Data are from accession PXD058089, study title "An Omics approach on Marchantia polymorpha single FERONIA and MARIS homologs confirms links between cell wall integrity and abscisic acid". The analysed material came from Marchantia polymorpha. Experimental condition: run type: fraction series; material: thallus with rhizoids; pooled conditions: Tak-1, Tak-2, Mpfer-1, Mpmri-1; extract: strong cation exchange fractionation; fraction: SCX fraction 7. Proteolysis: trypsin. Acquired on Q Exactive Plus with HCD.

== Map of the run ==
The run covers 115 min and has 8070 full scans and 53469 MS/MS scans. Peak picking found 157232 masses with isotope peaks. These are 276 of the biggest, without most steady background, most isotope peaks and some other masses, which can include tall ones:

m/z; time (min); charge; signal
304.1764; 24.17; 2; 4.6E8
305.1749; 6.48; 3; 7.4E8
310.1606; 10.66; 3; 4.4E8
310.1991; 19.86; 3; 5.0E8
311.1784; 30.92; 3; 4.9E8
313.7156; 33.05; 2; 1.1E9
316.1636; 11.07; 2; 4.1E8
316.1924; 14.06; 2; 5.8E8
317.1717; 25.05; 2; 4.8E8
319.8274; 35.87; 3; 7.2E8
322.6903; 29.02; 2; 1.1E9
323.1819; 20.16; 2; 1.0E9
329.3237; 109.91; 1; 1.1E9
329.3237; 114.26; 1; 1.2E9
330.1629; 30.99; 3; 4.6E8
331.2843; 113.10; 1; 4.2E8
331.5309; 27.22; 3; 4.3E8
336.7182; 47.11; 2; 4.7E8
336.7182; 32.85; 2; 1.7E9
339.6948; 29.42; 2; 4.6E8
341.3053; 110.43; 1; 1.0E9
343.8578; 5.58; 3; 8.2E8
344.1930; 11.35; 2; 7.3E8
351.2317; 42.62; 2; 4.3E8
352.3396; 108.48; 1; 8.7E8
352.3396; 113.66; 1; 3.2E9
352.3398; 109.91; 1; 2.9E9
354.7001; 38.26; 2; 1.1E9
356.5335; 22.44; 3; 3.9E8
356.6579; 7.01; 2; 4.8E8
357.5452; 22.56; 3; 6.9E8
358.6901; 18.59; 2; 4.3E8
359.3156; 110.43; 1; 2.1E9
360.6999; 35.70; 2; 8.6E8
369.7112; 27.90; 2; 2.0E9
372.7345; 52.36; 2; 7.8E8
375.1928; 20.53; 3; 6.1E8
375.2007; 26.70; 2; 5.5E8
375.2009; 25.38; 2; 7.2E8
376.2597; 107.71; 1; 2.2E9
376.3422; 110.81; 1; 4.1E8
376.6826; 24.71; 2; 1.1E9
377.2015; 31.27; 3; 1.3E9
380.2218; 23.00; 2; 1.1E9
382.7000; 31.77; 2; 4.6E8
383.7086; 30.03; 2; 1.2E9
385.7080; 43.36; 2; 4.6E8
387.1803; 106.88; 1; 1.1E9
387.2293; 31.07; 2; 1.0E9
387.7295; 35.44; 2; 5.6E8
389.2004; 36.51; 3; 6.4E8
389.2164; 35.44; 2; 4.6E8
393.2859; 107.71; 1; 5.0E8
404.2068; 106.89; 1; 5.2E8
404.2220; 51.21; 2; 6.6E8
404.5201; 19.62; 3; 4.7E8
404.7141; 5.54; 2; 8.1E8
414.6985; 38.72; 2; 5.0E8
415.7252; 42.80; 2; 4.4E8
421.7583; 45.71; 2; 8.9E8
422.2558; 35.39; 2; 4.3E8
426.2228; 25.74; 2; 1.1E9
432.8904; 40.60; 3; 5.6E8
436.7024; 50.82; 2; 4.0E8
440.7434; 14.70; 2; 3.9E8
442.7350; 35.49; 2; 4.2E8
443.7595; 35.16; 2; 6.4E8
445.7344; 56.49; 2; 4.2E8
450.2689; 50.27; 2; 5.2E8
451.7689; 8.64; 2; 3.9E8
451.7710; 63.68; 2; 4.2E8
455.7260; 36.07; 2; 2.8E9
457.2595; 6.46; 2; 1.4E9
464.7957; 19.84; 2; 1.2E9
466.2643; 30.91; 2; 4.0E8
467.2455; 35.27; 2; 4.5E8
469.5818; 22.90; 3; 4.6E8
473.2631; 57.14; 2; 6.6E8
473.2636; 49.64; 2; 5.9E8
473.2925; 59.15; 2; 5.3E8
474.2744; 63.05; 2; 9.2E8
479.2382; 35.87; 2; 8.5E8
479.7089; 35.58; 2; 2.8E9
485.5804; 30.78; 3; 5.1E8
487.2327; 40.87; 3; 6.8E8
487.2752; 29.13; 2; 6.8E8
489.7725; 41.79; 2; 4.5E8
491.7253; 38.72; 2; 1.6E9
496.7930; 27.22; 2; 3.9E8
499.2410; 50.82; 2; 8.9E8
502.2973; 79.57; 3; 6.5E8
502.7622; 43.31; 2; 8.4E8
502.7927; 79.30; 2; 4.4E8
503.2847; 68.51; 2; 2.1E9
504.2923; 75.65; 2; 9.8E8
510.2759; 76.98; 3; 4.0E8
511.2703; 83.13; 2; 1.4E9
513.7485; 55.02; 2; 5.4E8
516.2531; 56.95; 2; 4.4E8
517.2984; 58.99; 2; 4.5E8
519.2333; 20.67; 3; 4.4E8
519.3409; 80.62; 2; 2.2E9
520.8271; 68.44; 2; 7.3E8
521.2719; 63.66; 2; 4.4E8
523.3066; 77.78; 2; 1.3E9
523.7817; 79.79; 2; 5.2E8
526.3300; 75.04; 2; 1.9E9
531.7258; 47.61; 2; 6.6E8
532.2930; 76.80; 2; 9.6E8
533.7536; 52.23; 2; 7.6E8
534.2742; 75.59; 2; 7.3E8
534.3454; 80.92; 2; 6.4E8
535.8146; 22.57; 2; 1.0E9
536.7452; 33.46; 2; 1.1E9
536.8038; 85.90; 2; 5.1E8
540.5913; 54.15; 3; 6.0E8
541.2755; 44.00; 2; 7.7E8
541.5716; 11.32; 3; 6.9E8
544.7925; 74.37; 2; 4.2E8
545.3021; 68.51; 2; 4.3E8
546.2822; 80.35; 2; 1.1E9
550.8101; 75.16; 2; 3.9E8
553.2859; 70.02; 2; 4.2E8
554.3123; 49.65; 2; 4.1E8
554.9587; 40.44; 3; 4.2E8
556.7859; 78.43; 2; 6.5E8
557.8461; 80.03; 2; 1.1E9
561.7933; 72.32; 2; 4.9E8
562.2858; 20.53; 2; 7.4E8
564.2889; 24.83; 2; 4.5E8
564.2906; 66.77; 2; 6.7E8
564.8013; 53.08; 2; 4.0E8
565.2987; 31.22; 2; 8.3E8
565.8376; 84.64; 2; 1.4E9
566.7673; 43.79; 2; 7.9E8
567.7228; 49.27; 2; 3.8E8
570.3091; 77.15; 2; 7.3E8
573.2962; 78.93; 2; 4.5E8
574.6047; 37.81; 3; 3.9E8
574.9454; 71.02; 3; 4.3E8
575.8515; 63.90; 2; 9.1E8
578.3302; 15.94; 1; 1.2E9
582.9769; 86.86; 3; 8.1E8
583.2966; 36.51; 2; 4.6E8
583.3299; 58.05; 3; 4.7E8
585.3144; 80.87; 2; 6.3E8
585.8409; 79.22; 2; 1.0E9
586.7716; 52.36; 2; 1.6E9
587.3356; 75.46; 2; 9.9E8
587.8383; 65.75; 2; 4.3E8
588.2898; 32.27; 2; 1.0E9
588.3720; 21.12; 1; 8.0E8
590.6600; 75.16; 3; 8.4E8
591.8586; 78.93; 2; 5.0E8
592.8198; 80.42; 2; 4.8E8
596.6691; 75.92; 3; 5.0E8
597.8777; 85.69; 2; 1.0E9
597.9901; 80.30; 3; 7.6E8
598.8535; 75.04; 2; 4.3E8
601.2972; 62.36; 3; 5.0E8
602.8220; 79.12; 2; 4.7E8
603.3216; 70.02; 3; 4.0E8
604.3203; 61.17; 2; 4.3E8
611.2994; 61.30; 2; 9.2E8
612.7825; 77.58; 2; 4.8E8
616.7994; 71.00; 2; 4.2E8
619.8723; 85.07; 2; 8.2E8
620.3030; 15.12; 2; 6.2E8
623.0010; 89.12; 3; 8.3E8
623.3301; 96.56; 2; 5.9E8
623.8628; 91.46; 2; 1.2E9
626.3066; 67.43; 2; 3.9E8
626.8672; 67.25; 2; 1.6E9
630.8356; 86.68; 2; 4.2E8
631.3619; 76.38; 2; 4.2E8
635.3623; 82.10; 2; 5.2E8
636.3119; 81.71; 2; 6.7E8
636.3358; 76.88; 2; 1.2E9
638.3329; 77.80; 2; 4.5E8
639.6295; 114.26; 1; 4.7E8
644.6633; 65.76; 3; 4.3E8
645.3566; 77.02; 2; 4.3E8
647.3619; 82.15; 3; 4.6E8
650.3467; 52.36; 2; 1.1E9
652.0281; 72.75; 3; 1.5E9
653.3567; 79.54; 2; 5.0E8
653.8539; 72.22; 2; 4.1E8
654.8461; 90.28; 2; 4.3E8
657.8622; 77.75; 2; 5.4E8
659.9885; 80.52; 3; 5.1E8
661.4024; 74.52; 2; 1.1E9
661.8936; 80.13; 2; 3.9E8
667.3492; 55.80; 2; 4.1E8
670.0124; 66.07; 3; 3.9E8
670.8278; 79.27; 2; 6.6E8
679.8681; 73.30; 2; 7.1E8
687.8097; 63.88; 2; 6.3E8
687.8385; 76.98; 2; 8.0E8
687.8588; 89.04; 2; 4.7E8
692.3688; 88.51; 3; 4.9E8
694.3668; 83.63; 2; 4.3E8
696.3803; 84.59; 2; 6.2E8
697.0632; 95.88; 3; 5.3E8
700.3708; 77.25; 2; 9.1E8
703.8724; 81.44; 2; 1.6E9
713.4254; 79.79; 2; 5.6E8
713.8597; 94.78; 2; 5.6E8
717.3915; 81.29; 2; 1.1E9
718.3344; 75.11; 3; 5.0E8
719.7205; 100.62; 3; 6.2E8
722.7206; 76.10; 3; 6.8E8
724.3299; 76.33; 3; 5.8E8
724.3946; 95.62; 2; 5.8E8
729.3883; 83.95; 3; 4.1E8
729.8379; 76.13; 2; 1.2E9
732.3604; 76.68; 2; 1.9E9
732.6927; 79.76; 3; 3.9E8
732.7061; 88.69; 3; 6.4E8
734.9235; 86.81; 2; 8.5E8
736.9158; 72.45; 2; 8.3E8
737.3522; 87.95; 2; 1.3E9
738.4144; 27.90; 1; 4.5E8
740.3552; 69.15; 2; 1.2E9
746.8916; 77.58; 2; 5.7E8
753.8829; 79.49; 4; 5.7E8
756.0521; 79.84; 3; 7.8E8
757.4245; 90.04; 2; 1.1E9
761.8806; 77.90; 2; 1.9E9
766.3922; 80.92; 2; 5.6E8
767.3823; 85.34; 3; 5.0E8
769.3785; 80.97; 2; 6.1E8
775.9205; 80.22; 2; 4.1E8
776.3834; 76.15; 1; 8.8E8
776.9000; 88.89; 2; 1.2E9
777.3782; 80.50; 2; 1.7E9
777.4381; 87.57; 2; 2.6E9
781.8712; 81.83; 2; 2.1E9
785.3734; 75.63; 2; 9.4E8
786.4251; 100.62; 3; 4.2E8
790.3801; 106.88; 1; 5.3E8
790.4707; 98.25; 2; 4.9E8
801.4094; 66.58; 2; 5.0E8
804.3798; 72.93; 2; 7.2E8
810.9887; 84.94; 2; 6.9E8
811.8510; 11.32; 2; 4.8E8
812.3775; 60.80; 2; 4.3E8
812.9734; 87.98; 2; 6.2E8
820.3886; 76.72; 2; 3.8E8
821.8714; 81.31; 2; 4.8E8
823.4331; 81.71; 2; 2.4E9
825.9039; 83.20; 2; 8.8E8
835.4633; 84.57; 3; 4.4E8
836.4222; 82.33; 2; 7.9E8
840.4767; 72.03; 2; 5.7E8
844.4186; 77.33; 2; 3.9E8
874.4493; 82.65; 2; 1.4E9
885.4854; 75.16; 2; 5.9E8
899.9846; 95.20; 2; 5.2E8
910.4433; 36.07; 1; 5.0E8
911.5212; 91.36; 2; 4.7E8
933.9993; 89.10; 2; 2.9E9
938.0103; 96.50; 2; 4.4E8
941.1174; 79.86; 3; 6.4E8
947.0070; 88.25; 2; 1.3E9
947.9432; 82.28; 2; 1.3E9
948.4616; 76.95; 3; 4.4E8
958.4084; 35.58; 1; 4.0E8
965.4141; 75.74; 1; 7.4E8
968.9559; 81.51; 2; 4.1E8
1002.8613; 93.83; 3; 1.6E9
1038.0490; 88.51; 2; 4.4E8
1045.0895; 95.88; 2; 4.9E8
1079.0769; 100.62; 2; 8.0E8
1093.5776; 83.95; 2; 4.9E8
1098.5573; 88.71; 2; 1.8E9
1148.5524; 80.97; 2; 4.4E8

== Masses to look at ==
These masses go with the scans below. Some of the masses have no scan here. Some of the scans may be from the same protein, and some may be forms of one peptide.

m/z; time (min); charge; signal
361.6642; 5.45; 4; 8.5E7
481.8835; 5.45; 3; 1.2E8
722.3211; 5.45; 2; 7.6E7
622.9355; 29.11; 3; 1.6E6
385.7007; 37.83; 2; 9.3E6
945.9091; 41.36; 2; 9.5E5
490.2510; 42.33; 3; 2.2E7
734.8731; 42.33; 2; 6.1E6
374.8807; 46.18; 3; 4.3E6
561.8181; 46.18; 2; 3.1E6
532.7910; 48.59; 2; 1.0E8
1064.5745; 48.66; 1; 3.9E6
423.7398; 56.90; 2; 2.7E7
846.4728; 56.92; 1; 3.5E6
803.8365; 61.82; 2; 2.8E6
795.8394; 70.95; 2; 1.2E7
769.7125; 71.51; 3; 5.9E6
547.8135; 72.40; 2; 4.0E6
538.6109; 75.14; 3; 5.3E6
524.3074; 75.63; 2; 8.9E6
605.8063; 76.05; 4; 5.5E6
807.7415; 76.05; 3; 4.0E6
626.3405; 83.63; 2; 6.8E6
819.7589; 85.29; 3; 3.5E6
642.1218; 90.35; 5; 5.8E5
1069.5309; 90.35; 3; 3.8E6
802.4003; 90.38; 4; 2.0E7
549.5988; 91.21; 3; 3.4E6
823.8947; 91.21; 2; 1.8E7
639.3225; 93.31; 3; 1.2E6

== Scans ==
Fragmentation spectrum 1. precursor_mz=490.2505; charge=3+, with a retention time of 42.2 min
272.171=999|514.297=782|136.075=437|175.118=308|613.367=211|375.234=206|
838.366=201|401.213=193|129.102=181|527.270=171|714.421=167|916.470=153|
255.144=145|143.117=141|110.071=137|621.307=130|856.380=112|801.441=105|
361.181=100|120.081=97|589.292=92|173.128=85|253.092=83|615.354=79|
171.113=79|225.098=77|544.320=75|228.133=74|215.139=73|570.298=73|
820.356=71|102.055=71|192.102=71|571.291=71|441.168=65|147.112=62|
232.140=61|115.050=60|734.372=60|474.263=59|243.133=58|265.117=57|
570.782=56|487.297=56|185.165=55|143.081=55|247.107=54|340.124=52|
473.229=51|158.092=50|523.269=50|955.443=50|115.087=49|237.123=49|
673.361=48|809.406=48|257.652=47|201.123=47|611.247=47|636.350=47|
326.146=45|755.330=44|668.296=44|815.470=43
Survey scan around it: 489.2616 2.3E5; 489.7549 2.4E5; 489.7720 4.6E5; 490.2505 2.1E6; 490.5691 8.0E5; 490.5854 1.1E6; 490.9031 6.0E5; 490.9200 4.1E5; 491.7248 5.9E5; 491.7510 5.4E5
Fragment matches: 272.17 (y2); 514.30 (y4); 175.12 (y1); 613.37 (y5); 838.37 (b9-H2O); 401.21 (y3); 527.27 (y9^2+); 916.47 (y8); 255.14 (y2-NH3); 143.12 (internal-GL-CO); 110.07 (imm. H); 621.31 (y11^2+); 856.38 (b9); 801.44 (y7); 173.13 (internal-TV-CO); 253.09 (internal-HD); 171.11 (internal-GL); 225.10 (internal-SH); 228.13 (b3); 215.14 (internal-LT); 102.06 (imm. E); 192.10 (y3-H2O^2+); 441.17 (internal-TSHD); 115.05 (b2); 243.13 (internal-LE); 570.78 (y10^2+); 340.12 (internal-SHD); 158.09 (y1-NH3); 955.44 (b10); 257.65 (y4^2+); 201.12 (internal-TV); 326.15 (internal-TSH); 755.33 (b8); 668.30 (b7)
Best hit: GGLTSHDSTVLEPR
Confidence: 99%
Likely interfering peptide: YTVQALQR, 2+, precursor 489.77. Ions: 265.12 (b2); 487.30 (y4); 615.35 (y5); 714.42 (y6); 815.47 (y7)

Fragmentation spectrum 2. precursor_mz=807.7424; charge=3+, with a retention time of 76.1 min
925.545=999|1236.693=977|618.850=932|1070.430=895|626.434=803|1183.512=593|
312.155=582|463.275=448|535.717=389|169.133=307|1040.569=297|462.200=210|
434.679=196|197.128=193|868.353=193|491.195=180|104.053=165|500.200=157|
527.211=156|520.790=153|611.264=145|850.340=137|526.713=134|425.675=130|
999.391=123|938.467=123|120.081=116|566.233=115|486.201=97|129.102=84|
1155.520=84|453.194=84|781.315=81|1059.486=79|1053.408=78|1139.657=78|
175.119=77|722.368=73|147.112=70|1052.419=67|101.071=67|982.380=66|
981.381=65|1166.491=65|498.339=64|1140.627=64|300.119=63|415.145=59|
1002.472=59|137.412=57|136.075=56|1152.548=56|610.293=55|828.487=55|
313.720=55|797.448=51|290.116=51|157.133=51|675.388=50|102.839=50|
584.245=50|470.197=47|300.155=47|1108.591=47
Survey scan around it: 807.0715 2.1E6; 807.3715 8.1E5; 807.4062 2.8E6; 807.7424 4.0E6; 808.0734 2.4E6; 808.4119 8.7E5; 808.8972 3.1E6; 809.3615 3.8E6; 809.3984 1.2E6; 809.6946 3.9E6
Fragment matches: 925.55 (y8); 1236.69 (y11); 618.85 (y11^2+); 1070.43 (b10); 626.43 (y5); 1183.51 (b11); 312.16 (internal-PVD); 463.28 (y8^2+); 535.72 (b10^2+); 169.13 (internal-PV-CO); 1040.57 (y9); 434.68 (b8^2+); 197.13 (internal-PV); 868.35 (b8); 491.20 (b9-H2O^2+); 104.05 (imm. M); 500.20 (b9^2+); 527.21 (b10-NH3^2+); 520.79 (y9^2+); 611.26 (internal-PVDPSD); 850.34 (b8-H2O); 526.71 (b10-H2O^2+); 425.68 (b8-H2O^2+); 999.39 (b9); 566.23 (b5); 129.10 (y1-H2O); 1155.52 (a11); 781.32 (b7); 1053.41 (b10-NH3); 147.11 (y1); 1052.42 (b10-H2O); 101.07 (imm. Q); 982.38 (b9-H2O isotope); 981.38 (b9-H2O); 1166.49 (b11-NH3); 300.12 (internal-DPS); 415.15 (internal-DPSD); 828.49 (y7); 313.72 (y5^2+); 290.12 (internal-SMA); 675.39 (y12^2+)
Best hit: N[+0.9840]GQHQSQSMAIPVDPSDPLLRK picked at isotope +2
Confidence: 85%

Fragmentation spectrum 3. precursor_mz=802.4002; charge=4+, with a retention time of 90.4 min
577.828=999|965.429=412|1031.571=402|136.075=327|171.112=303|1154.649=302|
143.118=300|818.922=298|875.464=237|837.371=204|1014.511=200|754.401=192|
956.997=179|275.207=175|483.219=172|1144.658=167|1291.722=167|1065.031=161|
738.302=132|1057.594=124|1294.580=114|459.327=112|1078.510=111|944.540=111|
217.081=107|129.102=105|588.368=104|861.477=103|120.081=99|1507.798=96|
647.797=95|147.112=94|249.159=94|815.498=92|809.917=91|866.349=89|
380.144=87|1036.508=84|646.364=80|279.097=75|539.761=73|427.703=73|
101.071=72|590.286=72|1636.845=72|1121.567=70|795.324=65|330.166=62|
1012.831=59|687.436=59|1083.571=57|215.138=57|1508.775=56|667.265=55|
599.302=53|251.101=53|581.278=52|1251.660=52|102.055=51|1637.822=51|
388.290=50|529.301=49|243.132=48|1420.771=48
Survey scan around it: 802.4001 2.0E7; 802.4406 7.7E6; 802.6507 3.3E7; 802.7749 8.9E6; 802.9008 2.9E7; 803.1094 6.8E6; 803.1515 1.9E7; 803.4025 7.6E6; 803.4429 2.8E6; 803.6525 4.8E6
Fragment matches: 965.43 (b9); 1031.57 (y9); 136.08 (imm. Y); 171.11 (b2); 143.12 (a2); 818.92 (y14^2+); 875.46 (y15^2+); 837.37 (b8); 1014.51 (y17^2+); 754.40 (y13^2+); 957.00 (y16^2+); 275.21 (y2); 483.22 (b9^2+); 1144.66 (y10); 1291.72 (y11); 1065.03 (y18^2+); 738.30 (b7); 1294.58 (b12); 459.33 (y4); 1078.51 (b10); 944.54 (y8); 217.08 (internal-TD); 129.10 (y1-H2O); 588.37 (y5); 120.08 (imm. F); 1507.80 (y13); 647.80 (b12^2+); 147.11 (y1); 815.50 (y7); 809.92 (y14-H2O^2+); 380.14 (internal-TDY); 1036.51 (y27^3+); 646.36 (y11^2+); 279.10 (internal-DY); 539.76 (b10^2+); 101.07 (imm. Q); 590.29 (b11^2+); 1636.85 (y14); 1121.57 (y19^2+); 330.17 (internal-LTD); 1012.83 (y26^3+); 687.44 (y6); 215.14 (internal-LT); 251.10 (internal-DY-CO); 581.28 (b11-H2O^2+); 102.06 (imm. E); 388.29 (y3); 243.13 (internal-IE); 1420.77 (y12)
Best hit: VAEDAHDVQLTDYIESEFLSEQVEAIKK
Confidence: 99%

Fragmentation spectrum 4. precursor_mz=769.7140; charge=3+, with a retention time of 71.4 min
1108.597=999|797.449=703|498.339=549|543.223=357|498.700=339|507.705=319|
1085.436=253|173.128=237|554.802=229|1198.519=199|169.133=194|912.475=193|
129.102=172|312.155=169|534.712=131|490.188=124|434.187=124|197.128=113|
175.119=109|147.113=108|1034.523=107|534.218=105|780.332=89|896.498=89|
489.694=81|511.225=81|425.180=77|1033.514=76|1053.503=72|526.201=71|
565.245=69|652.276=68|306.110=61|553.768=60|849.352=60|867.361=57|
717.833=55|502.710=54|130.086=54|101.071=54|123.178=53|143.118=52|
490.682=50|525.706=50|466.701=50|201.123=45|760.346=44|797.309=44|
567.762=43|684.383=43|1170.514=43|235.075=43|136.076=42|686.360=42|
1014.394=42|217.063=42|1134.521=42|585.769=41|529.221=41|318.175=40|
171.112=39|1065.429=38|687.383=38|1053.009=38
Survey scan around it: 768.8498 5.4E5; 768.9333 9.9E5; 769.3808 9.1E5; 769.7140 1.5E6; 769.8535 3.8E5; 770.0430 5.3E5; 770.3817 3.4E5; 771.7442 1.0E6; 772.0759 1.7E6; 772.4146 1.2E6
Fragment matches: 1108.60 (y10); 797.45 (y7); 498.34 (y4); 543.22 (b10^2+); 498.70 (b9-H2O^2+); 507.71 (b9^2+); 1085.44 (b10); 554.80 (y10^2+); 1198.52 (b11); 169.13 (internal-PV-CO); 912.48 (y8); 312.16 (internal-PVD); 534.71 (b10-NH3^2+); 434.19 (b8^2+); 197.13 (internal-PV); 175.12 (y1); 534.22 (b10-H2O^2+); 780.33 (b7); 425.18 (b8-H2O^2+); 565.25 (b5); 652.28 (b6); 306.11 (internal-SM[+15.9949]A); 849.35 (b8-H2O); 867.36 (b8); 101.07 (imm. Q); 235.08 (internal-SM[+15.9949]); 1014.39 (b9); 217.06 (internal-SM[+15.9949]-H2O); 1134.52 (b11-CH4SO)
Best hit: NGQHQSQSM[+15.9949]AIPVDPSDPLLR picked at isotope +1
Confidence: 99%

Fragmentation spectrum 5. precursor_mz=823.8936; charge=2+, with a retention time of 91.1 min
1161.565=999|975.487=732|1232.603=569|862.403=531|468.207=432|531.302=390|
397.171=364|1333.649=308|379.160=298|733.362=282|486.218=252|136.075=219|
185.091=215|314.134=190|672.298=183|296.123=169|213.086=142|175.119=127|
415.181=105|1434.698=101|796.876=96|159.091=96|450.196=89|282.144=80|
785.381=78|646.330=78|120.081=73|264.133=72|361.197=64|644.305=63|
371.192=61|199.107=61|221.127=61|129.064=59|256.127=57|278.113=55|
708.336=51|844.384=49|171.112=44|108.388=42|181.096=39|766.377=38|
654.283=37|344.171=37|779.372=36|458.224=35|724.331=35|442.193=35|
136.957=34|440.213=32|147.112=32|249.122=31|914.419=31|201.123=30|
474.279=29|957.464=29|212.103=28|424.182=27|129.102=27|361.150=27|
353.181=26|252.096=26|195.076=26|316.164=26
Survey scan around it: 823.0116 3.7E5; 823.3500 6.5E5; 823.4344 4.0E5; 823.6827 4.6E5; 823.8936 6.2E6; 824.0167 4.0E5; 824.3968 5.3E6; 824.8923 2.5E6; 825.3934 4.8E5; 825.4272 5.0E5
Fragment matches: 1161.57 (y9); 975.49 (y8); 1232.60 (y10); 862.40 (y7); 468.21 (b5-H2O); 531.30 (y4); 397.17 (b4-H2O); 1333.65 (y11); 733.36 (y6); 486.22 (b5); 185.09 (a2); 314.13 (b3); 672.30 (b6); 296.12 (b3-H2O); 213.09 (b2); 175.12 (y1); 415.18 (b4); 1434.70 (y12); 159.09 (imm. W); 785.38 (b7); 646.33 (y5); 361.20 (y2); 644.31 (a6); 371.19 (internal-PTTA); 199.11 (internal-PT); 171.11 (internal-GL); 181.10 (internal-PT-H2O); 766.38 (y13^2+); 654.28 (b6-H2O); 344.17 (y2-NH3); 458.22 (a5); 914.42 (b8); 474.28 (y3); 195.08 (b2-H2O)
Best hit: DPTTAWLESDGLWR
Confidence: 99%

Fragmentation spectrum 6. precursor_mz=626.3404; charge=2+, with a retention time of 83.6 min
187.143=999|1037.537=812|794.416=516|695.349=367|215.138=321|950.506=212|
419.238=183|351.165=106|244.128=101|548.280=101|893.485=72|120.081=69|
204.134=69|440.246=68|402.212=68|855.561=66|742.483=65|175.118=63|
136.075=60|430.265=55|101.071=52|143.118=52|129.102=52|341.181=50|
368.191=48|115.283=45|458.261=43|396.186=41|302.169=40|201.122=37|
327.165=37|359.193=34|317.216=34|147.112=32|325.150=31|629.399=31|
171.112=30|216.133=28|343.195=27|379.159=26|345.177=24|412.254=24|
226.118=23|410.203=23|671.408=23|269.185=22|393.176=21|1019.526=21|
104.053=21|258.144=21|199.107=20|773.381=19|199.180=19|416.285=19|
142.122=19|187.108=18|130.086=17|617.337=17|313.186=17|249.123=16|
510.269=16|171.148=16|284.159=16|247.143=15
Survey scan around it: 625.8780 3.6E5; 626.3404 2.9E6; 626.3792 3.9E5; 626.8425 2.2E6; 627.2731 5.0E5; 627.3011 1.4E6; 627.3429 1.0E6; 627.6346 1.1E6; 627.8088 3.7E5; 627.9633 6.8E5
Fragment matches: 187.14 (a2); 1037.54 (y9); 794.42 (y6); 695.35 (y5); 215.14 (b2); 950.51 (y8); 419.24 (y3); 244.13 (internal-SGV); 548.28 (y4); 893.49 (y7); 120.08 (imm. F); 440.25 (b5-H2O); 402.21 (y3-NH3); 175.12 (y1); 430.27 (a5); 341.18 (b4-H2O); 458.26 (b5); 302.17 (b3); 201.12 (internal-LS); 359.19 (b4); 343.20 (internal-SGVV); 226.12 (internal-SGV-H2O); 1019.53 (y9-H2O); 258.14 (internal-LSG); 617.34 (precursor-H2O^2+); 510.27 (y9-H2O^2+); 284.16 (b3-H2O); 247.14 (internal-VF)
Best hit: TLSGVVFEPFR
Confidence: 99%

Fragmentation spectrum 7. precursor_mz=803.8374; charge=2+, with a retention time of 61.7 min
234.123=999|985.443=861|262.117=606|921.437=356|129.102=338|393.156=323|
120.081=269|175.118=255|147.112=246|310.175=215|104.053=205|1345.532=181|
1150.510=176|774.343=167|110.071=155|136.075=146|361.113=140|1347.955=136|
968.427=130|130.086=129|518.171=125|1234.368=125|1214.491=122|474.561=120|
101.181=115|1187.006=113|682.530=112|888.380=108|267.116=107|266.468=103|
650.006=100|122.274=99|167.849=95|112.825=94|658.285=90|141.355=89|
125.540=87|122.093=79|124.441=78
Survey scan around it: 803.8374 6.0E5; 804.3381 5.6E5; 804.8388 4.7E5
Fragment matches: 234.12 (a2); 985.44 (y8); 262.12 (b2); 921.44 (y8-CH4SO); 129.10 (y1-H2O); 393.16 (b3); 120.08 (imm. F); 147.11 (y1); 310.18 (y2); 104.05 (imm. M); 1345.53 (y11); 1150.51 (y10-CH4SO); 774.34 (y6); 136.08 (imm. Y); 361.11 (internal-MND); 968.43 (y8-NH3); 130.09 (y1-NH3); 1214.49 (y10); 888.38 (y7)
Best hit: NFMNDPNGPM[+15.9949]YYK
Confidence: 99%

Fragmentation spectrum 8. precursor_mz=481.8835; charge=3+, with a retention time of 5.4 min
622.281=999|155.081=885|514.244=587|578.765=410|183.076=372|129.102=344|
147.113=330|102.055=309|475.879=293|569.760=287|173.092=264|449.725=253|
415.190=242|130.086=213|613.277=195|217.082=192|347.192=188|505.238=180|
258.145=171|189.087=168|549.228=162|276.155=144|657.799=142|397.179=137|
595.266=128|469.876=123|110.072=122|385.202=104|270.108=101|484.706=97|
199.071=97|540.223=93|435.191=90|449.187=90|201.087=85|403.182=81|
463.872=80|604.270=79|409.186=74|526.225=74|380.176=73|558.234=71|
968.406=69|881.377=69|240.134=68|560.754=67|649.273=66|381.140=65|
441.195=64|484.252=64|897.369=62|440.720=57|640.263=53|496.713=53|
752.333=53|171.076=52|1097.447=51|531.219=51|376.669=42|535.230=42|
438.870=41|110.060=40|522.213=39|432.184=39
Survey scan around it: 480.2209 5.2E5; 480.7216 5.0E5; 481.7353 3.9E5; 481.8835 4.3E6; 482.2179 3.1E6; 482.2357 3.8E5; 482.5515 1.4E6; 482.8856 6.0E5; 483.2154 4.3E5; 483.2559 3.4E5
Fragment matches: 622.28 (y10^2+); 514.24 (y8^2+); 578.77 (y9^2+); 183.08 (b2-H2O); 129.10 (y1-H2O); 147.11 (y1); 102.06 (a1); 475.88 (precursor-H2O^3+); 569.76 (y9-H2O^2+); 173.09 (a2); 449.73 (y7^2+); 415.19 (y10^3+); 130.09 (y1-NH3); 613.28 (y10-H2O^2+); 217.08 (internal-SE); 347.19 (y3); 505.24 (y8-H2O^2+); 258.15 (y2-H2O); 189.09 (internal-SE-CO); 549.23 (b9^2+); 276.16 (y2); 657.80 (y11^2+); 110.07 (imm. H); 385.20 (y6^2+); 270.11 (b3-H2O); 199.07 (internal-SE-H2O); 540.22 (b9-H2O^2+); 201.09 (b2); 649.27 (b11^2+); 484.25 (y4); 440.72 (y7-H2O^2+); 640.26 (b11-H2O^2+); 1097.45 (b9); 438.87 (y11^3+)
Best hit: EASEEEREHAEK
Confidence: 99%

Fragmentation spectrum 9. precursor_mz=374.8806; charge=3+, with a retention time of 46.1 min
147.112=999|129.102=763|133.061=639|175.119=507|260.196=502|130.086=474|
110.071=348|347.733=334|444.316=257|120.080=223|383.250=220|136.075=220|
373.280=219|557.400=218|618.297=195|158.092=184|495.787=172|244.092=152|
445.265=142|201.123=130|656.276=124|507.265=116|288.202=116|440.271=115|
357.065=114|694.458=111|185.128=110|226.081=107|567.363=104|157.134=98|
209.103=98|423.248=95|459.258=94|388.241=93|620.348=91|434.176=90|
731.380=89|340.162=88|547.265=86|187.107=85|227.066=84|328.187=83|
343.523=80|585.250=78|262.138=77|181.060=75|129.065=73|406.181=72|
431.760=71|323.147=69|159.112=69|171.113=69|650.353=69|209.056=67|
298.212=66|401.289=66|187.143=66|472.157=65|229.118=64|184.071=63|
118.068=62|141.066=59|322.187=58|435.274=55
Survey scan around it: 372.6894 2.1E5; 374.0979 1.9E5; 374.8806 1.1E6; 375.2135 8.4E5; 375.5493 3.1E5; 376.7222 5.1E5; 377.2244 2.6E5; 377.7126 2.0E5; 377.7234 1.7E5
Fragment matches: 147.11 (y1); 129.10 (y1-H2O); 260.20 (y2); 130.09 (y1-NH3); 110.07 (imm. H); 347.73 (y6^2+); 444.32 (y4); 383.25 (y7^2+); 373.28 (y3); 557.40 (y5); 495.79 (y9-NH3^2+); 244.09 (b2); 440.27 (y8^2+); 694.46 (y6); 185.13 (internal-LA); 226.08 (b2-H2O); 157.13 (internal-LA-CO); 209.10 (internal-AH); 340.16 (b6^2+); 227.07 (b2-NH3); 431.76 (y8-NH3^2+); 323.15 (internal-NAH); 298.21 (internal-LAI); 187.14 (y3^2+); 322.19 (internal-AHL)
Best hit: DQNAHLAILK
Confidence: 99%

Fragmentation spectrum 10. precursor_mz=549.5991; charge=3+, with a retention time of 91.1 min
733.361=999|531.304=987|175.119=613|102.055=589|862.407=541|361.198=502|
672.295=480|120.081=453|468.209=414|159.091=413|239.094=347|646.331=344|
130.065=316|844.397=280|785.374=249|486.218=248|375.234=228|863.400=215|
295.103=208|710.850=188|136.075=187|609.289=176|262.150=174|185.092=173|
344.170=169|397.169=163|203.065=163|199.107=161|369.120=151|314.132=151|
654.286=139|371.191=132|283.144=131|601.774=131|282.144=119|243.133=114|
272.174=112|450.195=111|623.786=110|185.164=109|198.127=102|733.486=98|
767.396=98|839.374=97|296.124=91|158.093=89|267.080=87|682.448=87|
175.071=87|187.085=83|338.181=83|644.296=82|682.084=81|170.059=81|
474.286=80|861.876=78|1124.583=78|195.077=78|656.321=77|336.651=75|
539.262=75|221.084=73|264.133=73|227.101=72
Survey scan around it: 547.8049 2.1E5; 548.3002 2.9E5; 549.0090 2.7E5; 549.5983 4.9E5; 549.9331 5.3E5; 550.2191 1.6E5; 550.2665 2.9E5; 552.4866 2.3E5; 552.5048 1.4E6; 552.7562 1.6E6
Same neutral mass as scan 5, at another charge and at about the same time. The peaks in common include that scan's b7, y1, y2, y3, y4, y5, y6 and y7.
Fragment matches: 733.36 (y6); 531.30 (y4); 175.12 (y1); 102.06 (imm. E); 862.41 (y7); 361.20 (y2); 672.30 (b6); 468.21 (b5-H2O); 159.09 (imm. W); 646.33 (y5); 844.40 (y7-H2O); 785.37 (b7); 486.22 (b5); 185.09 (a2); 344.17 (y2-NH3); 397.17 (b4-H2O); 203.07 (internal-SD); 199.11 (internal-PT); 314.13 (b3); 654.29 (b6-H2O); 371.19 (internal-PTTA); 243.13 (internal-LE); 296.12 (b3-H2O); 158.09 (y1-NH3); 175.07 (internal-SD-CO); 474.29 (y3); 195.08 (b2-H2O)
Best hit: DPTTAWLESDGLWR
Confidence: 99%

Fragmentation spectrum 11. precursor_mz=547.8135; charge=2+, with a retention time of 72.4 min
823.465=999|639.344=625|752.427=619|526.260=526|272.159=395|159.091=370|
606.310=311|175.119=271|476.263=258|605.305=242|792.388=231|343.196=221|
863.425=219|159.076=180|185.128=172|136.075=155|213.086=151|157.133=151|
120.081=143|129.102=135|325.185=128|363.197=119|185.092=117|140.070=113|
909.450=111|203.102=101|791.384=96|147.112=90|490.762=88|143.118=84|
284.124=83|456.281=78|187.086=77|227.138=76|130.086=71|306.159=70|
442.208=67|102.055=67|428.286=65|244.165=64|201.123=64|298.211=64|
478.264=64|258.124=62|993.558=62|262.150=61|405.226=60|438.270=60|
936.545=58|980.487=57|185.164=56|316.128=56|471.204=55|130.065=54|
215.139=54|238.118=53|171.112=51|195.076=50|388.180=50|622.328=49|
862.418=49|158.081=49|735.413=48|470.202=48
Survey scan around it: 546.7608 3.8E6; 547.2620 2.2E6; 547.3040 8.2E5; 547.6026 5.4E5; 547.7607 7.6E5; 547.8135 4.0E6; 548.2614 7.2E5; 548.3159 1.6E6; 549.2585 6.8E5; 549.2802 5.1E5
Fragment matches: 823.47 (y7); 639.34 (y5); 752.43 (y6); 526.26 (y4); 272.16 (b3); 175.12 (y1); 343.20 (b4); 159.08 (b2); 185.13 (internal-IA); 136.08 (imm. Y); 157.13 (internal-IA-CO); 325.19 (b4-H2O); 363.20 (y3); 143.12 (internal-GI-CO); 456.28 (b5); 428.29 (a5); 244.17 (a3); 298.21 (internal-IAL); 262.15 (y2); 438.27 (b5-H2O); 936.55 (y8); 171.11 (internal-GI)
Best hit: TGIALLYTSR
Confidence: 99%
Likely interfering peptide: ETAWEAVMR, 2+, precursor 546.76. Ions: 306.16 (y2); 405.23 (y3); 476.26 (y4); 605.31 (y5); 791.38 (y6); 862.42 (y7)

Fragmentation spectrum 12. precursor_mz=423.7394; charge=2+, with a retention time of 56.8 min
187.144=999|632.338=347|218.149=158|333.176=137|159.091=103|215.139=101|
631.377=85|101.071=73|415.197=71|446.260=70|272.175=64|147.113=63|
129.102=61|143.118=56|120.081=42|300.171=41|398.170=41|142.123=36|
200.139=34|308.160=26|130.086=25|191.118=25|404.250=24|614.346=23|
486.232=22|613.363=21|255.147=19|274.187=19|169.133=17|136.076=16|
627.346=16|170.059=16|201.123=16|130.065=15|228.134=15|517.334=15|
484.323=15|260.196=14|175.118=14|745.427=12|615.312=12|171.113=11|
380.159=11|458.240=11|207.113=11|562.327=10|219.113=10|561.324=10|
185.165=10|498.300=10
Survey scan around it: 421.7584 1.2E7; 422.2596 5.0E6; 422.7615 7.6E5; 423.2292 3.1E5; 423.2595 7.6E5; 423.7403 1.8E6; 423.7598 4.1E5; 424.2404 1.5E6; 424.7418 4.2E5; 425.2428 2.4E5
Fragment matches: 187.14 (a2); 632.34 (y5); 218.15 (y2); 333.18 (y3); 159.09 (imm. W); 215.14 (b2); 415.20 (internal-WLD); 446.26 (y4); 272.18 (internal-IW-CO); 147.11 (y1); 129.10 (y1-H2O); 300.17 (internal-IW); 200.14 (y2-H2O); 308.16 (y5-NH3^2+); 130.09 (y1-NH3); 486.23 (internal-WLDA); 201.12 (y2-NH3); 745.43 (y6); 615.31 (y5-NH3)
Best hit: TIWLDAK
Confidence: 99%

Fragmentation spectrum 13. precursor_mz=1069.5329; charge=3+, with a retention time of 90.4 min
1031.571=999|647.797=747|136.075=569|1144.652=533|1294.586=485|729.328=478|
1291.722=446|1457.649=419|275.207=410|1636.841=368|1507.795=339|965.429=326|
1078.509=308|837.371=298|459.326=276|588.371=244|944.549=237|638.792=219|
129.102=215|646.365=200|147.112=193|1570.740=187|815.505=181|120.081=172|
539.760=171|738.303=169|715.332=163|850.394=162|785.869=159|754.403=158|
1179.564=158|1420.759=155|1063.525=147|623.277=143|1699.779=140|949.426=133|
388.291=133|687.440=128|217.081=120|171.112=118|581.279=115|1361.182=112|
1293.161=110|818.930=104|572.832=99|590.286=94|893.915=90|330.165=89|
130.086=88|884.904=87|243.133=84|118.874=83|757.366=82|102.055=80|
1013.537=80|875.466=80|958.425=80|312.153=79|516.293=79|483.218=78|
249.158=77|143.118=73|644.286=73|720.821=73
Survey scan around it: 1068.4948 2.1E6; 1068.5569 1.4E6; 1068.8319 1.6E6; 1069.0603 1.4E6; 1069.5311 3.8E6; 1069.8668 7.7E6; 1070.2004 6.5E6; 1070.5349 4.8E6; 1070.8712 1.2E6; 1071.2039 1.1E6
Same neutral mass as scan 3, in a different charge state and at about the same time. Recurring here: that scan's y11, y11^2+, y12, y13, y13^2+, y14, y14^2+ and y15^2+.
Fragment matches: 1031.57 (y9); 647.80 (b12^2+); 136.08 (imm. Y); 1144.65 (y10); 1294.59 (b12); 729.33 (b13^2+); 1291.72 (y11); 1457.65 (b13); 275.21 (y2); 1636.84 (y14); 1507.80 (y13); 965.43 (b9); 1078.51 (b10); 837.37 (b8); 459.33 (y4); 588.37 (y5); 638.79 (b12-H2O^2+); 129.10 (y1-H2O); 646.37 (y11^2+); 147.11 (y1); 1570.74 (b14); 815.51 (y7); 120.08 (imm. F); 539.76 (b10^2+); 738.30 (b7); 850.39 (b15^2+); 785.87 (b14^2+); 754.40 (y13^2+); 1179.56 (b11); 1420.76 (y12); 1063.53 (precursor-H2O^3+); 623.28 (b6); 1699.78 (b15); 949.43 (b17-H2O^2+); 388.29 (y3); 687.44 (y6); 217.08 (internal-TD); 171.11 (b2); 581.28 (b11-H2O^2+); 1361.18 (y23^2+); 818.93 (y14^2+); 572.83 (y10^2+); 590.29 (b11^2+); 893.92 (b16^2+); 330.17 (internal-LTD); 130.09 (y1-NH3); 884.90 (b16-H2O^2+); 243.13 (internal-IE); 102.06 (imm. E); 875.47 (y15^2+); 958.43 (b17^2+); 312.15 (internal-LTD-H2O); 516.29 (y9^2+); 483.22 (b9^2+); 143.12 (a2); 720.82 (b13-NH3^2+)
Best hit: VAEDAHDVQLTDYIESEFLSEQVEAIKK
Confidence: 99%

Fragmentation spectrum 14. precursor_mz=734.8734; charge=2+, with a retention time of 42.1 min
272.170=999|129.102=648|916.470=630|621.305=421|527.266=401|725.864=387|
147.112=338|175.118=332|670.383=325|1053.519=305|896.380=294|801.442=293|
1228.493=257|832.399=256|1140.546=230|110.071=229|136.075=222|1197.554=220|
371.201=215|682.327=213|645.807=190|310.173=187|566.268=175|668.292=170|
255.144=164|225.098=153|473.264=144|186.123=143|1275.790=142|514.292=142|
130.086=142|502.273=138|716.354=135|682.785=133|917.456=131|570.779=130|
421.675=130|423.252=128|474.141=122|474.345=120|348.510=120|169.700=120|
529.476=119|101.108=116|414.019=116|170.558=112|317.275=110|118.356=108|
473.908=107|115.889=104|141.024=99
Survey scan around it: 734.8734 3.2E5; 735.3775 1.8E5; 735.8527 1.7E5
Same neutral mass as scan 1, at another charge and at about the same time. Recurring here: scan 1's y1, y2, y4, y7, y8, y9^2+, y10^2+ and y11^2+.
Fragment matches: 272.17 (y2); 916.47 (y8); 621.31 (y11^2+); 527.27 (y9^2+); 725.86 (precursor-H2O^2+); 175.12 (y1); 1053.52 (y9); 801.44 (y7); 1140.55 (y10); 110.07 (imm. H); 1197.55 (b12); 668.29 (b7); 255.14 (y2-NH3); 225.10 (internal-SH); 514.29 (y4); 570.78 (y10^2+)
Best hit: GGLTSHDSTVLEPR
Confidence: 99%

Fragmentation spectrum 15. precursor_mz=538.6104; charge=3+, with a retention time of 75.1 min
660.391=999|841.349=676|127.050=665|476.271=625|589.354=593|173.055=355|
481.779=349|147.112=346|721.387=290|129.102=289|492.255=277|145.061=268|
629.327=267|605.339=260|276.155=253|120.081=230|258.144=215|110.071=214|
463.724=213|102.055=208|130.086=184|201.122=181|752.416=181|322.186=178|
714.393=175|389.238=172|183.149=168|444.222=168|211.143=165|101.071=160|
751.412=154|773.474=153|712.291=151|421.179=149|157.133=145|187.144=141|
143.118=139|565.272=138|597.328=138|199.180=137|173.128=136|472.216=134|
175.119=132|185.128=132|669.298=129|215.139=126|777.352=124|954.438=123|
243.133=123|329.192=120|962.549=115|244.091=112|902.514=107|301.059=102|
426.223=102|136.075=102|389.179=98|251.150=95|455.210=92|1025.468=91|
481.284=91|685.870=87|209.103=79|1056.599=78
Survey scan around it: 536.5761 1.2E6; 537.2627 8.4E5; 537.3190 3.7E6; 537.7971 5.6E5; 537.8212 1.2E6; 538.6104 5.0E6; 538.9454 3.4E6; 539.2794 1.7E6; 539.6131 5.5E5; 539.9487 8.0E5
Fragment matches: 660.39 (y6); 841.35 (b8); 476.27 (y4); 589.35 (y5); 173.06 (b2); 147.11 (y1); 721.39 (y13^2+); 129.10 (y1-H2O); 145.06 (a2); 629.33 (y11^2+); 276.16 (y2); 258.14 (y2-H2O); 110.07 (imm. H); 102.06 (imm. E); 130.09 (y1-NH3); 201.12 (internal-LS); 322.19 (y6-NH3^2+); 389.24 (y3); 773.47 (y7); 421.18 (b8^2+); 157.13 (internal-AL-CO); 565.27 (b6); 597.33 (y11-CH4SO^2+); 173.13 (internal-LS-CO); 185.13 (internal-AL); 215.14 (internal-EL-CO); 777.35 (b8-CH4SO); 954.44 (b9); 243.13 (internal-EL); 244.09 (b3); 902.51 (y8); 251.15 (internal-LH); 1025.47 (b10); 685.87 (y12^2+); 209.10 (internal-HA)
Best hit: GDALHAM[+15.9949]ELALSLEK
Confidence: 99%

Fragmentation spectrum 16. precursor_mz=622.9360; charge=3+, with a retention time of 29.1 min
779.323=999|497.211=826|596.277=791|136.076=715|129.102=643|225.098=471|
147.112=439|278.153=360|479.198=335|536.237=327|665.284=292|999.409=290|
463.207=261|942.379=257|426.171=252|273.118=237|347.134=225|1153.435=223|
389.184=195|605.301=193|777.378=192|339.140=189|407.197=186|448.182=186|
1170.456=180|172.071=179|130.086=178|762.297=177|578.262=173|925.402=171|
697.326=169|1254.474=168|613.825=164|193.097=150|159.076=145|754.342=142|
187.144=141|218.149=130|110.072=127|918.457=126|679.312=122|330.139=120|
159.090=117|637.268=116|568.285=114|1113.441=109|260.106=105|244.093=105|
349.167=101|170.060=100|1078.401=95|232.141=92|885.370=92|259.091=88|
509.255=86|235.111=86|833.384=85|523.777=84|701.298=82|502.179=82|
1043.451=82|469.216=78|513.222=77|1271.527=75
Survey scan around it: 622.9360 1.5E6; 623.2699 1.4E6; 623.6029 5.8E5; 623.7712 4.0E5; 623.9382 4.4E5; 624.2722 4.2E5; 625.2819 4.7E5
Fragment matches: nothing assigned
Best hit: no confident match

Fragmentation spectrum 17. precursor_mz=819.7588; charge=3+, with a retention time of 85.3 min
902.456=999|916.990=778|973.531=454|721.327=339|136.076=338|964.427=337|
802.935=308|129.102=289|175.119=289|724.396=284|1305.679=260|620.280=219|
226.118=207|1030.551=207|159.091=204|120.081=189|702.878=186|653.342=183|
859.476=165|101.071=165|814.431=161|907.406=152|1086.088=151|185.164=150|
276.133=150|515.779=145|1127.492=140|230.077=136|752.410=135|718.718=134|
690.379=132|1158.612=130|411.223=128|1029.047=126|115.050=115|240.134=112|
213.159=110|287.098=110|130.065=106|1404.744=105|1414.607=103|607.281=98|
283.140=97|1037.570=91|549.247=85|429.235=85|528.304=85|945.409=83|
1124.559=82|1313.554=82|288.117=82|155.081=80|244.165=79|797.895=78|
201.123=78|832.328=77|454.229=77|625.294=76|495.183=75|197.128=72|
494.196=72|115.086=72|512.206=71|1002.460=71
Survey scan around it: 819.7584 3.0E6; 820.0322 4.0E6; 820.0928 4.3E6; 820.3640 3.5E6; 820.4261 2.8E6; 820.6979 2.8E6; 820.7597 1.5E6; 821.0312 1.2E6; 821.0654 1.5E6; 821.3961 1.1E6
Fragment matches: 902.46 (y8); 916.99 (y16^2+); 973.53 (y17^2+); 802.94 (y14^2+); 175.12 (y1); 1305.68 (y11); 226.12 (internal-PQ); 1030.55 (y9); 120.08 (imm. F); 702.88 (y12^2+); 653.34 (y11^2+); 859.48 (y15^2+); 101.07 (imm. Q); 1086.09 (y19^2+); 276.13 (internal-FQ); 515.78 (y9^2+); 230.08 (b3); 752.41 (y13^2+); 690.38 (y6); 1158.61 (y10); 1029.05 (y18-NH3^2+); 115.05 (b2); 287.10 (b4); 1404.74 (y12); 607.28 (b7-H2O); 283.14 (internal-GPQ); 1037.57 (y18^2+); 429.24 (internal-DITV); 155.08 (internal-GP); 201.12 (internal-TV); 454.23 (internal-PQLD); 625.29 (b7); 495.18 (b6-NH3); 494.20 (b6-H2O); 512.21 (b6)
Best hit: GGDGPQLDITVVFQKPDVTTVDR
Confidence: 99%

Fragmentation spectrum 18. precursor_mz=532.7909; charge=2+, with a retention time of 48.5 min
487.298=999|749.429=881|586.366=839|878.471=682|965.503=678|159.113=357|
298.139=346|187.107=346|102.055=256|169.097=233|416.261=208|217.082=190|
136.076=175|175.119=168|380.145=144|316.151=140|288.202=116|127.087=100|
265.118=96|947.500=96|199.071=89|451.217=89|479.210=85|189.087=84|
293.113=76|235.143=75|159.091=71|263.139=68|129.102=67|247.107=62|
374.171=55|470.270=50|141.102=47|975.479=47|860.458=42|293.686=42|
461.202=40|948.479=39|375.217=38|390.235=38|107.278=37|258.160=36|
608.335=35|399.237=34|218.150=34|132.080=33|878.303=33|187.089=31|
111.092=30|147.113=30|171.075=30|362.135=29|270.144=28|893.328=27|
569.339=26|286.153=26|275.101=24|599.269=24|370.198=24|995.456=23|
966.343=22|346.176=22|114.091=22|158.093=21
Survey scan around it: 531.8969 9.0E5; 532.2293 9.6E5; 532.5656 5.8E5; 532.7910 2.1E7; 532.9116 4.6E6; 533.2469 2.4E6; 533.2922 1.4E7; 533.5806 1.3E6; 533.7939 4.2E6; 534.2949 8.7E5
Fragment matches: 487.30 (y4); 749.43 (y6); 586.37 (y5); 878.47 (y7); 965.50 (y8); 159.11 (a2); 298.14 (b3-H2O); 187.11 (b2); 102.06 (imm. E); 169.10 (b2-H2O); 416.26 (y3); 217.08 (internal-SE); 136.08 (imm. Y); 175.12 (y1); 380.15 (internal-SEY); 316.15 (b3); 288.20 (y2); 265.12 (internal-EY-CO); 947.50 (y8-H2O); 199.07 (internal-SE-H2O); 451.22 (a4); 479.21 (b4); 189.09 (internal-SE-CO); 293.11 (internal-EY); 235.14 (internal-YV-CO); 263.14 (internal-YV); 470.27 (y4-NH3); 860.46 (y7-H2O); 293.69 (y5^2+); 461.20 (b4-H2O); 948.48 (y8-NH3); 375.22 (y6^2+); 399.24 (y3-NH3); 362.14 (internal-SEY-H2O); 569.34 (y5-NH3); 275.10 (internal-EY-H2O); 158.09 (y1-NH3)
Best hit: VSEYVAQLR
Confidence: 99%

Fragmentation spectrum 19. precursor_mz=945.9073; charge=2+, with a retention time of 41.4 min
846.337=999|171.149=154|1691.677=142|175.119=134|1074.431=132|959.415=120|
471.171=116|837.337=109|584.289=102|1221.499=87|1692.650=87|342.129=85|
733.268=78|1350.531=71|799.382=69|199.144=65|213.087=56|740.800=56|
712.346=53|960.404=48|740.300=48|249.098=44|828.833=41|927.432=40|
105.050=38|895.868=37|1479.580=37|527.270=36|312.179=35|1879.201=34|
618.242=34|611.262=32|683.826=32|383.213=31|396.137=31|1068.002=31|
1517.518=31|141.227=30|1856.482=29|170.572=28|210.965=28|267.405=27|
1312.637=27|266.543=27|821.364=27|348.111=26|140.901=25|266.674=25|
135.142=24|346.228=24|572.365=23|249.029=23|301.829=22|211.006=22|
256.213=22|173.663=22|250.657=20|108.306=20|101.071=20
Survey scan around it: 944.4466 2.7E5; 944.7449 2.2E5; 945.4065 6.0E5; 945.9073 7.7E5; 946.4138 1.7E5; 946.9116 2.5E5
Fragment matches: 846.34 (y15^2+); 171.15 (a2); 1691.68 (y15); 175.12 (y1); 1074.43 (y10); 959.42 (y9); 471.17 (internal-PDEE); 837.34 (y15-H2O^2+); 584.29 (y6); 1221.50 (y11); 342.13 (internal-PDE); 733.27 (internal-PDEEFD); 1350.53 (y12); 799.38 (y8); 199.14 (b2); 213.09 (internal-PD); 740.80 (y13^2+ isotope); 712.35 (y7); 740.30 (y13^2+); 895.87 (y16^2+); 1479.58 (y13); 527.27 (y5); 312.18 (y2); 618.24 (internal-PDEEF); 611.26 (y11^2+); 383.21 (y3); 101.07 (imm. Q)
Best hit: VVPDEEFDC[+57.0215]SQGGSAHR picked at isotope +1
Confidence: 99%

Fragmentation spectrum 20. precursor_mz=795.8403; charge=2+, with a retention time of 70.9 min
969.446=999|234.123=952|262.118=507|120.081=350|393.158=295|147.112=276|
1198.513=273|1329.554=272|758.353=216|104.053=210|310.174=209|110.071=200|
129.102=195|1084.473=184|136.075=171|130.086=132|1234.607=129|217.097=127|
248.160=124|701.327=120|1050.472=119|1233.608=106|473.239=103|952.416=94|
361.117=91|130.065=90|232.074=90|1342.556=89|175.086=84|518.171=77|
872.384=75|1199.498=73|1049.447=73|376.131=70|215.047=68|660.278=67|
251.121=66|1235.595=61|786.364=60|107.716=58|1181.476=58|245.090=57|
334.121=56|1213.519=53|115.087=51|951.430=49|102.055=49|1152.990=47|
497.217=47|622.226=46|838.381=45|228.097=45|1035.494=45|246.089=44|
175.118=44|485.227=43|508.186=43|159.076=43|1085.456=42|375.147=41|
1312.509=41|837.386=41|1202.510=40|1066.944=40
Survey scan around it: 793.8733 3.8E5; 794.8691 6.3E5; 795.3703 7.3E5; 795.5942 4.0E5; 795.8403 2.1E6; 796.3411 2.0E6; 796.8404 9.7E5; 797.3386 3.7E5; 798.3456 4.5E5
Relative to scan 7, the neutral mass is about 15.99 Da lighter. The peaks in common include scan 7's b2, b3, y1 and y2. Shifted by that mass: scan 7's y6 to 758.35, y8 to 969.45, y10 to 1198.51, y11 to 1329.55.
Fragment matches: 969.45 (y8); 234.12 (a2); 262.12 (b2); 120.08 (imm. F); 393.16 (b3); 147.11 (y1); 1198.51 (y10); 1329.55 (y11); 758.35 (y6); 104.05 (imm. M); 310.17 (y2); 129.10 (y1-H2O); 1084.47 (y9); 136.08 (imm. Y); 130.09 (y1-NH3); 701.33 (y5); 473.24 (y3); 952.42 (y8-NH3); 361.12 (internal-MND); 376.13 (b3-NH3); 660.28 (internal-PNGPMY); 245.09 (b2-NH3); 497.22 (internal-PNGPM); 622.23 (b5); 246.09 (internal-MN); 485.23 (y8^2+); 508.19 (internal-FMND); 375.15 (b3-H2O)
Best hit: NFMNDPNGPMYYK
Confidence: 99%

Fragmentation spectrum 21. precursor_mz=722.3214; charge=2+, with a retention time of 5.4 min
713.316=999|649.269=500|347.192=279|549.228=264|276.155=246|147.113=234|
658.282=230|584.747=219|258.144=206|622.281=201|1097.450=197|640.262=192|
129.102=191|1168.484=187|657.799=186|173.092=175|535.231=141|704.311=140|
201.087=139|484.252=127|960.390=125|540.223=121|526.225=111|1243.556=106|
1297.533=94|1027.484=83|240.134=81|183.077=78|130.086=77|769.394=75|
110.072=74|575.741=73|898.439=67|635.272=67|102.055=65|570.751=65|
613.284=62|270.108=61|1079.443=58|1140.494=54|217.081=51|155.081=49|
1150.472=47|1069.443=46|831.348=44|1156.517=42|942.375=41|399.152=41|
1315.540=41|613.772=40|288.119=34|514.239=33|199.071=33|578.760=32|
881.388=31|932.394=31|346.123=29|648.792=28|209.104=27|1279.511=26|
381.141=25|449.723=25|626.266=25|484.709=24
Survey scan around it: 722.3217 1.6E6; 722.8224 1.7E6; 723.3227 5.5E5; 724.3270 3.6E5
The same neutral mass as scan 8, at another charge and at about the same time. The peaks in common include scan 8's y2, y3, y4, y7^2+, y8^2+, y9^2+, y10^2+ and y11^2+.
Fragment matches: 713.32 (precursor-H2O^2+); 649.27 (b11^2+); 347.19 (y3); 549.23 (b9^2+); 276.16 (y2); 147.11 (y1); 584.75 (b10^2+); 258.14 (y2-H2O); 622.28 (y10^2+); 1097.45 (b9); 640.26 (b11-H2O^2+); 129.10 (y1-H2O); 1168.48 (b10); 657.80 (y11^2+); 173.09 (a2); 201.09 (b2); 484.25 (y4); 960.39 (b8); 540.22 (b9-H2O^2+); 1243.56 (y10); 1297.53 (b11); 1027.48 (y8); 183.08 (b2-H2O); 130.09 (y1-NH3); 769.39 (y6); 110.07 (imm. H); 575.74 (b10-H2O^2+); 898.44 (y7); 102.06 (a1); 270.11 (b3-H2O); 1079.44 (b9-H2O); 1140.49 (a10); 217.08 (internal-SE); 1150.47 (b10-H2O); 831.35 (b7); 1156.52 (y9); 942.38 (b8-H2O); 399.15 (b4-H2O); 613.77 (y10-NH3^2+); 288.12 (b3); 514.24 (y8^2+); 199.07 (internal-SE-H2O); 578.76 (y9^2+); 932.39 (a8); 346.12 (internal-SEE); 648.79 (y11-H2O^2+); 209.10 (internal-HA); 1279.51 (b11-H2O); 449.72 (y7^2+)
Best hit: EASEEEREHAEK
Confidence: 99%

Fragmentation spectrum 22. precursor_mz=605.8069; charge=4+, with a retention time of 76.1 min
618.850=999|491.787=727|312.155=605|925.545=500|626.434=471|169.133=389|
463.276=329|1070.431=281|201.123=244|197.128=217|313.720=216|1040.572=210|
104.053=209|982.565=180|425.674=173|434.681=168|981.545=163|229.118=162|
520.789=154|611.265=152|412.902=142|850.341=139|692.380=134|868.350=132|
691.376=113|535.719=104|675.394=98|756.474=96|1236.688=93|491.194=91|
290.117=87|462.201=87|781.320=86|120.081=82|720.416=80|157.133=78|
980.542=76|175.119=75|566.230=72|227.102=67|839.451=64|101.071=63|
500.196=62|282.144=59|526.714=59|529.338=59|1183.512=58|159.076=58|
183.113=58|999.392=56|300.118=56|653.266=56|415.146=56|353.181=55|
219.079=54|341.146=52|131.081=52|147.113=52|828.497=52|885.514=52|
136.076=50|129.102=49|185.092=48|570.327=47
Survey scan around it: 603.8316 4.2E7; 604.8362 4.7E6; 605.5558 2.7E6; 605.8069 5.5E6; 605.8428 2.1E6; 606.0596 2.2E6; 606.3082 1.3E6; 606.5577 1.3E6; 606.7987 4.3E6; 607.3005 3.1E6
Fragment matches: 618.85 (y11^2+); 312.16 (internal-PVD); 925.55 (y8); 626.43 (y5); 169.13 (internal-PV-CO); 463.28 (y8^2+); 1070.43 (b10); 197.13 (internal-PV); 313.72 (y5^2+); 1040.57 (y9); 104.05 (imm. M); 425.67 (b8-H2O^2+); 434.68 (b8^2+); 520.79 (y9^2+); 611.27 (internal-PVDPSD); 412.90 (y11^3+); 850.34 (b8-H2O); 868.35 (b8); 535.72 (b10^2+); 675.39 (y12^2+); 1236.69 (y11); 491.19 (b9-H2O^2+); 290.12 (internal-SMA); 781.32 (b7); 566.23 (b5); 101.07 (imm. Q); 500.20 (b9^2+); 526.71 (b10-H2O^2+); 1183.51 (b11); 999.39 (b9); 300.12 (internal-DPS); 653.27 (b6); 415.15 (internal-DPSD); 219.08 (internal-SM); 147.11 (y1); 828.50 (y7); 129.10 (y1-H2O); 185.09 (internal-PS); 570.33 (y10^2+)
Best hit: N[+0.9840]GQHQSQSMAIPVDPSDPLLRK picked at isotope +1
Confidence: 85%

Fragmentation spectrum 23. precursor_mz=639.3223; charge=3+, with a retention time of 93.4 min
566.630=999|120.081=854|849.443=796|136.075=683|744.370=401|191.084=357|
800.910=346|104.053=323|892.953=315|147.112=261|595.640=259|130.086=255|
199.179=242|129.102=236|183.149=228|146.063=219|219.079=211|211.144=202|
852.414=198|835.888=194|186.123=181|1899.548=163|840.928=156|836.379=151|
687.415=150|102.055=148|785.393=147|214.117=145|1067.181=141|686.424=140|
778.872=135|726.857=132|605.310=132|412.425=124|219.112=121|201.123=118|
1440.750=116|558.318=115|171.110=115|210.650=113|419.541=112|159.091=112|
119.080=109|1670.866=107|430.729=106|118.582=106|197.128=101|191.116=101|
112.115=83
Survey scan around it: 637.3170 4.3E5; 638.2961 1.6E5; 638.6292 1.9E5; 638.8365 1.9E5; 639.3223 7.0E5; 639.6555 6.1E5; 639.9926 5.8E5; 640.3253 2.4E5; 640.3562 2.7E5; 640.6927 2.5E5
Fragment matches: nothing assigned
Best hit: no peptide assigned

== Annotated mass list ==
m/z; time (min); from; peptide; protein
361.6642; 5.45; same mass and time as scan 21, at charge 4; EASEEEREHAEK; Ferritin (A0A176WMX0)
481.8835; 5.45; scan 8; EASEEEREHAEK; Ferritin (A0A176WMX0)
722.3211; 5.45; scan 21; EASEEEREHAEK; Ferritin (A0A176WMX0)
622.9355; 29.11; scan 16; unknown; -
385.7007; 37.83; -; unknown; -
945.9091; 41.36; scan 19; VVPDEEFDC[+57.0215]SQGGSAHR picked at isotope +1; Uncharacterized protein (A0A176VVR0)
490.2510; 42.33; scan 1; GGLTSHDSTVLEPR; Uncharacterized protein (A0A176VVR0)
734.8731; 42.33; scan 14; GGLTSHDSTVLEPR; Uncharacterized protein (A0A176VVR0)
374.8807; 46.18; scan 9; DQNAHLAILK; CTP synthase (A0A176VDH8)
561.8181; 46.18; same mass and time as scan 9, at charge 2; DQNAHLAILK; CTP synthase (A0A176VDH8)
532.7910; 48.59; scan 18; VSEYVAQLR; Ferritin (A0A176WMX0)
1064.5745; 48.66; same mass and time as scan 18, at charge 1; VSEYVAQLR; Ferritin (A0A176WMX0)
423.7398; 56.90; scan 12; TIWLDAK; Uncharacterized protein (A0A176VVR0)
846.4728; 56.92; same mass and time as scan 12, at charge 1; TIWLDAK; Uncharacterized protein (A0A176VVR0)
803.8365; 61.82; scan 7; NFMNDPNGPM[+15.9949]YYK; Uncharacterized protein (A0A176VVR0)
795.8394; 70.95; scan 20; NFMNDPNGPMYYK; Uncharacterized protein (A0A176VVR0)
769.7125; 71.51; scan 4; NGQHQSQSM[+15.9949]AIPVDPSDPLLR picked at isotope +1; Uncharacterized protein (A0A176VVR0)
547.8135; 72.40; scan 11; TGIALLYTSR; Uncharacterized protein (A0A176VVR0)
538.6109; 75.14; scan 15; GDALHAM[+15.9949]ELALSLEK; Ferritin (A0A176WMX0)
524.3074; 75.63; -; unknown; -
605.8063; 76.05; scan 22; N[+0.9840]GQHQSQSMAIPVDPSDPLLRK picked at isotope +1; Uncharacterized protein (A0A176VVR0)
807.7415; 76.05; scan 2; N[+0.9840]GQHQSQSMAIPVDPSDPLLRK picked at isotope +2; Uncharacterized protein (A0A176VVR0)
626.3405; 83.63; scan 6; TLSGVVFEPFR; Ferritin (A0A176WMX0)
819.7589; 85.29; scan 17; GGDGPQLDITVVFQKPDVTTVDR; Uncharacterized protein (A0A176VVR0)
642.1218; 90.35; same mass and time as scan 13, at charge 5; VAEDAHDVQLTDYIESEFLSEQVEAIKK; Ferritin (A0A176WMX0)
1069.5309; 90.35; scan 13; VAEDAHDVQLTDYIESEFLSEQVEAIKK; Ferritin (A0A176WMX0)
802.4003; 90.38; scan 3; VAEDAHDVQLTDYIESEFLSEQVEAIKK; Ferritin (A0A176WMX0)
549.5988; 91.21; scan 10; DPTTAWLESDGLWR; Uncharacterized protein (A0A176VVR0)
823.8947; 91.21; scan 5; DPTTAWLESDGLWR; Uncharacterized protein (A0A176VVR0)
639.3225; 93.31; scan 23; unknown; -

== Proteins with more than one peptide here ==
- Scans 1, 2, 4, 5, 7, 10, 11, 12, 14, 17, 19, 20 and 22: 9 peptides of Uncharacterized protein (AXG93_4343s1510, A0A176VVR0). These scans cover residues 140-152, 224-245, 268-281, 291-300, 452-458, 476-489 and 496-535 of its 670 residues.
- Scans 3, 6, 8, 13, 15, 18 and 21: 5 peptides of Ferritin (AXG93_4019s1050, A0A176WMX0). These scans cover residues 60-70, 137-148, 178-192 and 204-240 of its 261 residues.